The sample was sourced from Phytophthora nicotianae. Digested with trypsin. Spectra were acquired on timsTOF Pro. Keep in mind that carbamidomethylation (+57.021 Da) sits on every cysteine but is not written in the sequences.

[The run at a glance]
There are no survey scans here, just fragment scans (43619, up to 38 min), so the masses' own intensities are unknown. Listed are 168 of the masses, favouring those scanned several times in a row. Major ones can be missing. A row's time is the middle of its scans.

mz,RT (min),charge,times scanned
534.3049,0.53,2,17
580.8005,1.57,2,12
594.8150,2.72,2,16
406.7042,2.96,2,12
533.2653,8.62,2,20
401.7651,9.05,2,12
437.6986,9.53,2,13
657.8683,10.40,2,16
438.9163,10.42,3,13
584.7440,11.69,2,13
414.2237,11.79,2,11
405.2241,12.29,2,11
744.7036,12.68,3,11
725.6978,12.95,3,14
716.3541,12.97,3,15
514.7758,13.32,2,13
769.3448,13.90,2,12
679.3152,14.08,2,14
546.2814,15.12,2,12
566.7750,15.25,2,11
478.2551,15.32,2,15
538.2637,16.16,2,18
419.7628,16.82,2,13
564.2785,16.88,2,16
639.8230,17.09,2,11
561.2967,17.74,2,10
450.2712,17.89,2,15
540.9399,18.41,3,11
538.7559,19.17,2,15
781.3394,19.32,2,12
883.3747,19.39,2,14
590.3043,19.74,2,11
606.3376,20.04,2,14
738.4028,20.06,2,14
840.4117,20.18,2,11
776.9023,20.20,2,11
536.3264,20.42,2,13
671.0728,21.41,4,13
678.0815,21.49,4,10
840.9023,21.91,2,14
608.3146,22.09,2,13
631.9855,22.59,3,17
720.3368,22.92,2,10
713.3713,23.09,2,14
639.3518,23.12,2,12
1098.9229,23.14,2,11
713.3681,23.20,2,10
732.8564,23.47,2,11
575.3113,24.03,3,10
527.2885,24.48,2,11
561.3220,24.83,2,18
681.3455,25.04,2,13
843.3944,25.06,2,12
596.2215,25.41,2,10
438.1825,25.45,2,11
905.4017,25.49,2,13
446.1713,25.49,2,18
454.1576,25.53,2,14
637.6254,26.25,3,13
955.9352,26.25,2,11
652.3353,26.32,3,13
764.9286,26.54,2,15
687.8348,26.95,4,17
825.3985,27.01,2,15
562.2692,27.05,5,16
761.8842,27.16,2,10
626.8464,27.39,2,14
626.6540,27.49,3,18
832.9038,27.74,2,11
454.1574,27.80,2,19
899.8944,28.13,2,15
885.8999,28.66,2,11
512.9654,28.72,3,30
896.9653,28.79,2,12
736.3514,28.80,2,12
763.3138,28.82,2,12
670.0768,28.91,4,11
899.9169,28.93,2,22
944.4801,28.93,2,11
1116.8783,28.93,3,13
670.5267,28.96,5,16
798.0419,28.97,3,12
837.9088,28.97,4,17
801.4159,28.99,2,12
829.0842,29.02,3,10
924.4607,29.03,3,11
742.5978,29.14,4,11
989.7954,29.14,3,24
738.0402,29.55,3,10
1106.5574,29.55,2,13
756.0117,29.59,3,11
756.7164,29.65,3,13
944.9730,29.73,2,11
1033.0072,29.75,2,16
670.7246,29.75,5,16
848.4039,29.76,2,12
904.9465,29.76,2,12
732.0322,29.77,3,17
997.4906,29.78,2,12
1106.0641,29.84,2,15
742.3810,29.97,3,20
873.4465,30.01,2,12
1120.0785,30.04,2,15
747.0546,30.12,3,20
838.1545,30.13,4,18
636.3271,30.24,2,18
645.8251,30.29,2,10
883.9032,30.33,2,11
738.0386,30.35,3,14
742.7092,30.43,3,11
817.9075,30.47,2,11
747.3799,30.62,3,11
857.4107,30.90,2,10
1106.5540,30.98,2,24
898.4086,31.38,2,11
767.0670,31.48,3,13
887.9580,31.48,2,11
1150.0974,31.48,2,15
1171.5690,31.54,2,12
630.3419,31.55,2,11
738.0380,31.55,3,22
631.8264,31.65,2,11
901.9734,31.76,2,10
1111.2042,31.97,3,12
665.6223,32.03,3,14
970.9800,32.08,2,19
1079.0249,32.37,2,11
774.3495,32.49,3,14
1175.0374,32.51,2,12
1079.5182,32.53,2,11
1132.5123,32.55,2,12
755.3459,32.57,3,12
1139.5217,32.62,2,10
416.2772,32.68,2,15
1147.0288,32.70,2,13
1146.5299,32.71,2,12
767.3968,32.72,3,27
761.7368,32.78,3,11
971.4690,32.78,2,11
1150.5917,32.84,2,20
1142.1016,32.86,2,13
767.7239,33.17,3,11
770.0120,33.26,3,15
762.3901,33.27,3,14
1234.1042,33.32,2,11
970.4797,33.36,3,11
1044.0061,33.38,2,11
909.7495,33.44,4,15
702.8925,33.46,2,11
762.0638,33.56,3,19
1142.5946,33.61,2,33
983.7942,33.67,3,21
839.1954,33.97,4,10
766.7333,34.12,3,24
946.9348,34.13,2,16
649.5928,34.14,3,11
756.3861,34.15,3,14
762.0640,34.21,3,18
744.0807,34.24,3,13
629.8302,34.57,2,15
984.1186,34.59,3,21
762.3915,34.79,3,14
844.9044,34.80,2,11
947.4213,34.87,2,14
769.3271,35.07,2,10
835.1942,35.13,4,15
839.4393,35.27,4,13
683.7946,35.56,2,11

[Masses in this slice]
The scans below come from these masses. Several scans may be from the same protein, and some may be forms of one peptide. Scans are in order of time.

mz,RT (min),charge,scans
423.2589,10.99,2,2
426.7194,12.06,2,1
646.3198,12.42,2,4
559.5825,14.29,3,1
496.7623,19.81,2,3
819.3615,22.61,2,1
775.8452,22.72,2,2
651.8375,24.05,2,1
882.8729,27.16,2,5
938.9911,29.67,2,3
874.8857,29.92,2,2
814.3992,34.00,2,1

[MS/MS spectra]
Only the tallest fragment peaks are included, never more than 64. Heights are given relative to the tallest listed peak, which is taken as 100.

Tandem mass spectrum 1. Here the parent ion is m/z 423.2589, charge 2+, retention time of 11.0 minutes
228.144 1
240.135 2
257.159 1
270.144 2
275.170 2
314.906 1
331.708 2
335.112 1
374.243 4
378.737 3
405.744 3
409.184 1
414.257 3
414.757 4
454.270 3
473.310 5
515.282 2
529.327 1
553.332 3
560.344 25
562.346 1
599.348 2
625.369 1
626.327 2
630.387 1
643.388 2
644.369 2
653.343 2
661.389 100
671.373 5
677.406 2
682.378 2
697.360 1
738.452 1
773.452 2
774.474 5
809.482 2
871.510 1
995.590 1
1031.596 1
Shortlist:
  ALTSVVQK (99%)
Interpreted peaks:
  275.170 y(2)
  374.243 y(3)
  378.737 y(7)-H2O^2+
  414.257 parent-H2O^2+
  454.270 b(5)-H2O
  473.310 y(4)
  553.332 b(6)-H2O
  560.344 y(5)
  643.388 y(6)-H2O
  644.369 y(6)-NH3
  661.389 y(6)
  682.378 b(7)-NH3
  774.474 y(7)

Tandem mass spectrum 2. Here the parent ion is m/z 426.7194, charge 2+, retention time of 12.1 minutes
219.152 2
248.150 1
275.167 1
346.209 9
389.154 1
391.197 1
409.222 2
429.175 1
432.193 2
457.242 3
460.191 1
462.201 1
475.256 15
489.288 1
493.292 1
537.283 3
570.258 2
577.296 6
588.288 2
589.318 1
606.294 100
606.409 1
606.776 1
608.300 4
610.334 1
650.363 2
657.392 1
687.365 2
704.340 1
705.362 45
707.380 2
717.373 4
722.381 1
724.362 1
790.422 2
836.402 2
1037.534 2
Shortlist:
  FVMEAGAK (99%)
Interpreted peaks:
  219.152 a(2)
  346.209 y(4)
  457.242 y(5)-H2O
  475.256 y(5)
  588.288 y(6)-H2O
  606.294 y(6)
  705.362 y(7)

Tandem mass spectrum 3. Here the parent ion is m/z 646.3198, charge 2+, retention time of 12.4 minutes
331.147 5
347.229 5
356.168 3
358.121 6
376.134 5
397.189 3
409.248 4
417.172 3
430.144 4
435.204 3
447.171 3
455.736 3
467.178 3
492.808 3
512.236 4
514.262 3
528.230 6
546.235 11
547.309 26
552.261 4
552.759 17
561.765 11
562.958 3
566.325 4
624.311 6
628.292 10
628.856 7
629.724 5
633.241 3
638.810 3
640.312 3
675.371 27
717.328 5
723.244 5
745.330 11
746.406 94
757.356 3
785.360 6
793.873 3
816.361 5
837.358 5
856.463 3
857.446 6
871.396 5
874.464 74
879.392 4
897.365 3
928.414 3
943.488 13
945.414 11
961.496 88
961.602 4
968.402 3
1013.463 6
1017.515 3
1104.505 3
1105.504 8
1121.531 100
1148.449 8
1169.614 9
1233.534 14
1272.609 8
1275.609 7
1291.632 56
Shortlist:
  GLCSQAQAESLK (99%)
Interpreted peaks:
  331.147 b(3)
  347.229 y(3)
  528.230 b(5)-H2O
  546.235 b(5)
  547.309 y(5)
  552.261 y(10)-H2O^2+
  552.759 y(10)-NH3^2+
  675.371 y(6)
  745.330 b(7)
  746.406 y(7)
  816.361 b(8)
  874.464 y(8)
  943.488 y(9)-H2O
  945.414 b(9)
  961.496 y(9)
  1104.505 y(10)-NH3
  1121.531 y(10)
  1291.632 parent

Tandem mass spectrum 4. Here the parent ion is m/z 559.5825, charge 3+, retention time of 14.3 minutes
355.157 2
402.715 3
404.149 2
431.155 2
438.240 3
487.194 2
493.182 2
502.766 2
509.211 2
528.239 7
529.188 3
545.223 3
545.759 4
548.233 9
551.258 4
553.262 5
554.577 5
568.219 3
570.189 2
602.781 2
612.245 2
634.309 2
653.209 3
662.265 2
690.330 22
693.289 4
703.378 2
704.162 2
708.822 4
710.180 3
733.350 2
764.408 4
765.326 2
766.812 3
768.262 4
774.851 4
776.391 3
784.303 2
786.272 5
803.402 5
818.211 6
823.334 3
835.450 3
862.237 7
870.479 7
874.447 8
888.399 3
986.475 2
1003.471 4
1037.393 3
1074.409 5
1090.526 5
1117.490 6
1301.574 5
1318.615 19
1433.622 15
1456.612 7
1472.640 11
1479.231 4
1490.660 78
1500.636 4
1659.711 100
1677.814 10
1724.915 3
Shortlist:
  WGDNNSEAIHDYAGK (99%)
Interpreted peaks:
  431.155 internal DNNS
  438.240 y(4)
  487.194 internal HDYA
  545.759 y(10)^2+
  553.262 y(5)
  570.189 b(5)-NH3
  602.781 y(11)^2+
  690.330 y(6)
  786.272 b(7)-NH3
  803.402 y(7)
  874.447 y(8)
  986.475 y(9)-NH3
  1003.471 y(9)
  1090.526 y(10)
  1301.574 y(12)-NH3
  1318.615 y(12)
  1433.622 y(13)
  1472.640 y(14)-H2O
  1490.660 y(14)

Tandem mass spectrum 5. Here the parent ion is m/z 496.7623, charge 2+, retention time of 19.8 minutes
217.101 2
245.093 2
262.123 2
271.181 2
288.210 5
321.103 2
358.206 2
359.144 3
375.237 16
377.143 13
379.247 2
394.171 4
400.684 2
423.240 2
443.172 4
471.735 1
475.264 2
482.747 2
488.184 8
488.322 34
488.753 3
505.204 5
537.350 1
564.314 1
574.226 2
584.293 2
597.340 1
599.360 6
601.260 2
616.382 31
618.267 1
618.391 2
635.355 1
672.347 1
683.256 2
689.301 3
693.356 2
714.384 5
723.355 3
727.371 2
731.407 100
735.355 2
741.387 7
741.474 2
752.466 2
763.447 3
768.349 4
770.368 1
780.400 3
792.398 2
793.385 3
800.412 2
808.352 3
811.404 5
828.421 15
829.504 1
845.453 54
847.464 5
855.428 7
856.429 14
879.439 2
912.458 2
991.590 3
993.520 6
Shortlist:
  FNDQISLR (99%)
Interpreted peaks:
  245.093 b(2)-NH3
  262.123 b(2)
  271.181 y(2)-NH3
  358.206 y(3)-NH3
  375.237 y(3)
  377.143 b(3)
  488.184 b(4)-NH3
  488.322 y(4)
  505.204 b(4)
  599.360 y(5)-NH3
  601.260 b(5)-NH3
  616.382 y(5)
  714.384 y(6)-NH3
  731.407 y(6)
  828.421 y(7)-NH3
  845.453 y(7)

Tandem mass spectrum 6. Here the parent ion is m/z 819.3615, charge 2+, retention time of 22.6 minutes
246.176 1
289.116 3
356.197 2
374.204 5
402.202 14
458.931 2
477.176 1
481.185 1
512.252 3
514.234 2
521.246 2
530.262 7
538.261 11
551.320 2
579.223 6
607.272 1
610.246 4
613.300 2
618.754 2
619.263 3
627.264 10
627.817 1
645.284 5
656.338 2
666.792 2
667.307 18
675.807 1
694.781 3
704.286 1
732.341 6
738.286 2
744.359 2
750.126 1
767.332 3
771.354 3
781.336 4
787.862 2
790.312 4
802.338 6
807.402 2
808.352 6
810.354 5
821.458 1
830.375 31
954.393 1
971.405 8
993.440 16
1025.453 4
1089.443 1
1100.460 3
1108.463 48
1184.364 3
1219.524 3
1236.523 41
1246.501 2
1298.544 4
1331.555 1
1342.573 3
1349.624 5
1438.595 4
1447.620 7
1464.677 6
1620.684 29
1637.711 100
Shortlist:
  SSNLQDYYEYEAR (99%)
Interpreted peaks:
  289.116 b(3)
  356.197 internal NLQ
  374.204 a(4)
  402.202 b(4)
  512.252 b(5)-H2O
  521.246 y(4)-NH3
  530.262 b(5)
  538.261 y(4)
  610.246 y(9)-NH3^2+
  618.754 y(9)^2+
  645.284 b(6)
  666.792 y(10)-NH3^2+
  667.307 y(5)
  732.341 y(11)^2+
  767.332 y(12)-NH3^2+
  808.352 b(7)
  810.354 parent-H2O^2+
  830.375 y(6)
  954.393 b(8)-NH3
  971.405 b(8)
  993.440 y(7)
  1100.460 b(9)
  1108.463 y(8)
  1236.523 y(9)
  1246.501 b(10)-NH3
  1349.624 y(10)
  1637.711 parent

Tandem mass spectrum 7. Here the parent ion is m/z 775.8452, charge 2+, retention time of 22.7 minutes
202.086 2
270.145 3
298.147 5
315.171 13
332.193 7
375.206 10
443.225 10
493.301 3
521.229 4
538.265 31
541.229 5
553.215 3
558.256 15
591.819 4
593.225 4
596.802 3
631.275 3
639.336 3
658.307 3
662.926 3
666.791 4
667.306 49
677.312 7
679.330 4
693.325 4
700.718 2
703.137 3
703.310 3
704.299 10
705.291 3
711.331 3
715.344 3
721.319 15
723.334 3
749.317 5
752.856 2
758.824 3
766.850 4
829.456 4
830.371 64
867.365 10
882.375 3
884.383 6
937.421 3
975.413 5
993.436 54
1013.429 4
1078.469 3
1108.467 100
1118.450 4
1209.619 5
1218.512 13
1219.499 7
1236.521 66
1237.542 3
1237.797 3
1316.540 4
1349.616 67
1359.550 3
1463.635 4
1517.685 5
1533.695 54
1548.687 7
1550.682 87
Relative to scan 6, this peptide measures about 87.03 Da lighter. Shared peaks include scan 6's y(4), y(5), y(6), y(7), y(8), y(9) and y(10). Shifted by that mass: scan 6's b(3) to 202.086 (b(2) here), b(4) to 315.171 (b(3) here), b(5) to 443.225 (b(4) here), b(6) to 558.256 (b(5) here), b(7) to 721.319 (b(6) here).
Shortlist:
  SNLQDYYEYEAR (99%)
Interpreted peaks:
  202.086 b(2)
  298.147 b(3)-NH3
  315.171 b(3)
  375.206 y(3)
  443.225 b(4)
  538.265 y(4)
  541.229 b(5)-NH3
  558.256 b(5)
  666.791 y(10)-NH3^2+
  667.306 y(5)
  693.325 a(6)
  703.310 b(6)-H2O
  704.299 b(6)-NH3
  721.319 b(6)
  723.334 y(11)-H2O^2+
  766.850 parent-H2O^2+
  830.371 y(6)
  867.365 b(7)-NH3
  884.383 b(7)
  975.413 y(7)-H2O
  993.436 y(7)
  1013.429 b(8)
  1108.467 y(8)
  1218.512 y(9)-H2O
  1219.499 y(9)-NH3
  1236.521 y(9)
  1349.616 y(10)
  1359.550 b(11)-NH3
  1463.635 y(11)
  1550.682 parent

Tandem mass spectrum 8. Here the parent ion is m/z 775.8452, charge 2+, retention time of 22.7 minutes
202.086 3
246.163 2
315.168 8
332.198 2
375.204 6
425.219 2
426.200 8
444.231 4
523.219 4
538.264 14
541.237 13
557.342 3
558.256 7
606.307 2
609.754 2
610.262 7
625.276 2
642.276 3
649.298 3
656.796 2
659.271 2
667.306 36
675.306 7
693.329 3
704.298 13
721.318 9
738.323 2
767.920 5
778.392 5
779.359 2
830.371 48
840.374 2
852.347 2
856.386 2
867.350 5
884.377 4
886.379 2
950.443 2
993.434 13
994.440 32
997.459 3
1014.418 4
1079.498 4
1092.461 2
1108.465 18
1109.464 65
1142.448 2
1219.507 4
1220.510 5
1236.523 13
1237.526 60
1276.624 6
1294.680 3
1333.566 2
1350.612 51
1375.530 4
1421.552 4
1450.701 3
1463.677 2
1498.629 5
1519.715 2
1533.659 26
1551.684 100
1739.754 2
Same precursor as scan 7 and at about the same time. Recurring here: scan 7's b(7), y(3), y(4), y(5), y(6), y(7), y(8) and y(9).
Shortlist:
  SNLQDYYEYEAR (99%)
Interpreted peaks:
  202.086 b(2)
  315.168 b(3)
  375.204 y(3)
  425.219 b(4)-H2O
  426.200 b(4)-NH3
  538.264 y(4)
  558.256 b(5)
  609.754 y(9)-H2O^2+
  649.298 y(5)-H2O
  667.306 y(5)
  675.306 y(10)^2+
  704.298 b(6)-NH3
  721.318 b(6)
  830.371 y(6)
  856.386 a(7)
  867.350 b(7)-NH3
  884.377 b(7)
  993.434 y(7)
  1108.465 y(8)
  1219.507 y(9)-NH3
  1220.510 y(9)-NH3 iso1
  1236.523 y(9)

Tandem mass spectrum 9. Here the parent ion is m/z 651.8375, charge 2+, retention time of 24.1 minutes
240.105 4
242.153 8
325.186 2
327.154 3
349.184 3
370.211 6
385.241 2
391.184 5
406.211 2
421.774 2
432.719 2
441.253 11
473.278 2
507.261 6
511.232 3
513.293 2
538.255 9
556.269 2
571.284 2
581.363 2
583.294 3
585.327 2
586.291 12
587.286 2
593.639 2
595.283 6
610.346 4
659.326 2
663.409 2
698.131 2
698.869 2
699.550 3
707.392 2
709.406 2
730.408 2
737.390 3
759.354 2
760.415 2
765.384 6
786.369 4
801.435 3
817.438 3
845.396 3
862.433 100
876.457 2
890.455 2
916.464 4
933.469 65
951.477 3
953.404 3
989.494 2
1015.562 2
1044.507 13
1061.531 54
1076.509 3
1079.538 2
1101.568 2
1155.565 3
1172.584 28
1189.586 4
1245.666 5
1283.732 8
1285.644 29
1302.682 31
Shortlist:
  LQQAPNLFDEK (99%)
Interpreted peaks:
  242.153 b(2)
  325.186 internal PNL
  370.211 b(3)
  391.184 y(3)
  441.253 b(4)
  538.255 y(4)
  586.291 y(10)-H2O^2+
  587.286 internal PNLFD
  765.384 y(6)
  845.396 y(7)-NH3
  862.433 y(7)
  933.469 y(8)
  1044.507 y(9)-NH3
  1061.531 y(9)
  1172.584 y(10)-NH3
  1189.586 y(10)
  1302.682 parent

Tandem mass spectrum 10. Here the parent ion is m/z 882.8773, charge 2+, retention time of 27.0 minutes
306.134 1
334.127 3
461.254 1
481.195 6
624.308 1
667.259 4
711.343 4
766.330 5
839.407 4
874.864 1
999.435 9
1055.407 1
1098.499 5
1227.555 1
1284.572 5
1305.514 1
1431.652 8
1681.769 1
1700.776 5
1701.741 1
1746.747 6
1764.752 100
Shortlist:
  M(ox)WFGEVCQSYTQGR (99%)
Interpreted peaks:
  306.134 a(2)
  334.127 b(2)
  461.254 y(4)
  481.195 b(3)
  624.308 y(5)
  667.259 b(5)
  711.343 y(6)
  766.330 b(6)
  839.407 y(7)
  999.435 y(8)
  1098.499 y(9)
  1227.555 y(10)
  1284.572 y(11)
  1431.652 y(12)
  1764.752 parent

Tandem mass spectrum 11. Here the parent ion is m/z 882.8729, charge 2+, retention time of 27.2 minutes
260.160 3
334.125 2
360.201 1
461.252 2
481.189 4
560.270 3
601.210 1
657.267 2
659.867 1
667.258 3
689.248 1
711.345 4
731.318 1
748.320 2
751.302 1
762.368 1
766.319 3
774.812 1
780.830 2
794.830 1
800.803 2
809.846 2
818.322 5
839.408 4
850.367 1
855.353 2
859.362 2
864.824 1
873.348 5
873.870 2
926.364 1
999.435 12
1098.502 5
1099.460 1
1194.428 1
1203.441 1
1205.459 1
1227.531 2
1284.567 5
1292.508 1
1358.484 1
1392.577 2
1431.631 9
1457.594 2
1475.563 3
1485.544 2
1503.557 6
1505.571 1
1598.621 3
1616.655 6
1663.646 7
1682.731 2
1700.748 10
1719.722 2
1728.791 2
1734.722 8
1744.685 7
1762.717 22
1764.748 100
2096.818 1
Same precursor as scan 10 and at about the same time. The peaks in common include scan 10's y(4), y(6), y(7), y(8), y(9), y(10), y(11) and y(12).
Shortlist:
  M(ox)WFGEVCQSYTQGR (99%)
Interpreted peaks:
  334.125 b(2)
  360.201 y(3)
  461.252 y(4)
  481.189 b(3)
  667.258 b(5)
  711.345 y(6)
  748.320 b(6)-H2O
  766.319 b(6)
  839.408 y(7)
  873.870 parent-H2O^2+
  926.364 b(7)
  999.435 y(8)
  1098.502 y(9)
  1227.531 y(10)
  1284.567 y(11)
  1431.631 y(12)
  1764.748 parent

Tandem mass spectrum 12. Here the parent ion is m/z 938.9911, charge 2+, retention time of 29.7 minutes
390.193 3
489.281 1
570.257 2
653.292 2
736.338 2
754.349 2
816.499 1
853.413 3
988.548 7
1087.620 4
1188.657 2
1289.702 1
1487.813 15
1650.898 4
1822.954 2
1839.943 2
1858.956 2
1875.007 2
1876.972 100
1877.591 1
Shortlist:
  EPYPTTTVGDTLIVSQR (99%)
Interpreted peaks:
  489.281 y(4)
  570.257 b(5)-H2O
  816.499 y(7)
  988.548 y(9)
  1087.620 y(10)
  1188.657 y(11)
  1289.702 y(12)
  1487.813 y(14)
  1650.898 y(15)
  1876.972 parent

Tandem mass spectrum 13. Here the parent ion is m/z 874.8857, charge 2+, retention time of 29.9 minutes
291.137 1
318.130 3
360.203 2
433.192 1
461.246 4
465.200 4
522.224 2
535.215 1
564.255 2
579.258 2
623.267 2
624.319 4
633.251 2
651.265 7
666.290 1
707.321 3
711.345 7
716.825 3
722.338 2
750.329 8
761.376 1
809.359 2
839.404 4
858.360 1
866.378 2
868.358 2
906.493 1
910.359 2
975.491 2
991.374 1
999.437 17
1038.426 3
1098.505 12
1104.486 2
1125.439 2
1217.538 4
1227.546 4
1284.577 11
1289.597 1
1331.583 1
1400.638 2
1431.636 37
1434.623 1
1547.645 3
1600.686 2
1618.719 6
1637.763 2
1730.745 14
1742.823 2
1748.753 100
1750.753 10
Compared with scan 11, this peptide measures about 15.97 Da lighter. Shared peaks include scan 11's y(4), y(6), y(7), y(8), y(9), y(10), y(11) and y(12). Shifted by that mass: that scan's b(6) to 750.329.
Shortlist:
  MWFGEVCQSYTQGR (99%)
Interpreted peaks:
  318.130 b(2)
  360.203 y(3)
  461.246 y(4)
  465.200 b(3)
  522.224 b(4)
  623.267 a(5)
  624.319 y(5)
  633.251 b(5)-H2O
  651.265 b(5)
  707.321 y(12)-H2O^2+
  711.345 y(6)
  722.338 a(6)
  750.329 b(6)
  809.359 y(13)^2+
  839.404 y(7)
  866.378 parent-NH3^2+
  910.359 b(7)
  999.437 y(8)
  1038.426 b(8)
  1098.505 y(9)
  1125.439 b(9)
  1227.546 y(10)
  1284.577 y(11)
  1431.636 y(12)
  1600.686 y(13)-NH3
  1748.753 parent

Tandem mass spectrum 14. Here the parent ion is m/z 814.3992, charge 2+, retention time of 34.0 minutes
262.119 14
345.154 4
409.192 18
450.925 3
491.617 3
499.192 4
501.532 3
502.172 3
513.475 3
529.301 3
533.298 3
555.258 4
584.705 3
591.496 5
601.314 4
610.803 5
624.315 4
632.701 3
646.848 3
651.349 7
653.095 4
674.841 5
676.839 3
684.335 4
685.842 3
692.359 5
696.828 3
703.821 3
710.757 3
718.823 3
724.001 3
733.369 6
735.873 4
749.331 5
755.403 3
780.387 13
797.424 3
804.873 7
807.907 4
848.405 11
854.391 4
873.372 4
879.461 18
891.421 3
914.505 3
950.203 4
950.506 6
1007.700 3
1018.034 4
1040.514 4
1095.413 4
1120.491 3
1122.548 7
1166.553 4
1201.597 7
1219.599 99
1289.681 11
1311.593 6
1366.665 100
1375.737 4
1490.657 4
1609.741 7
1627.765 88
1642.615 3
Shortlist:
  FNFPDGAVELYAER (99%)
Interpreted peaks:
  262.119 b(2)
  409.192 b(3)
  651.349 y(5)
  674.841 y(12)-H2O^2+
  749.331 b(7)
  780.387 y(6)
  848.405 b(8)
  879.461 y(7)
  950.506 y(8)
  1122.548 y(10)
  1201.597 y(11)-H2O
  1219.599 y(11)
  1366.665 y(12)

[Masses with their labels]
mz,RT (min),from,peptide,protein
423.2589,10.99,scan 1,ALTSVVQK,40S ribosomal protein S3 (A0A0W8DYD6)
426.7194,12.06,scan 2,FVMEAGAK,40S ribosomal protein S3 (A0A0W8DYD6)
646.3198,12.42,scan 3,GLCSQAQAESLK,40S ribosomal protein S3 (A0A0W8DYD6)
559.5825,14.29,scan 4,WGDNNSEAIHDYAGK,Alpha-N-acetylglucosaminidase (A0A0W8CDW4)
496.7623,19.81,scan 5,FNDQISLR,Alpha-N-acetylglucosaminidase (A0A0W8CDW4)
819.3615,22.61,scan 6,SSNLQDYYEYEAR,Alpha-N-acetylglucosaminidase (A0A0W8CDW4)
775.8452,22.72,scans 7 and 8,SNLQDYYEYEAR,Alpha-N-acetylglucosaminidase (A0A0W8CDW4)
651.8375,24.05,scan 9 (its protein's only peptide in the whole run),LQQAPNLFDEK,"1,3-beta-glucan synthase (W2N2I9) (rests on one peptide)"
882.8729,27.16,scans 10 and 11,M(ox)WFGEVCQSYTQGR,Alpha-N-acetylglucosaminidase (A0A0W8CDW4)
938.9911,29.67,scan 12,EPYPTTTVGDTLIVSQR,Alpha-N-acetylglucosaminidase (A0A0W8CDW4)
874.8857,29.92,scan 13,MWFGEVCQSYTQGR,Alpha-N-acetylglucosaminidase (A0A0W8CDW4)
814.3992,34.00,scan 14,FNFPDGAVELYAER,40S ribosomal protein S3 (A0A0W8DYD6)

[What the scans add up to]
- Scans 1, 2, 3 and 14: 4 peptides of 40S ribosomal protein S3 (AM587_10010270, A0A0W8DYD6). These scans cover residues 68-75, 77-90, 95-106 and 125-132 of its 246 residues.
- Scans 4, 5, 6, 7, 8, 10, 11, 12 and 13: 6 peptides of Alpha-N-acetylglucosaminidase (AM587_10007293, A0A0W8CDW4). These scans cover residues 51-58, 650-662, 668-682, 698-711 and 734-750 of its 772 residues.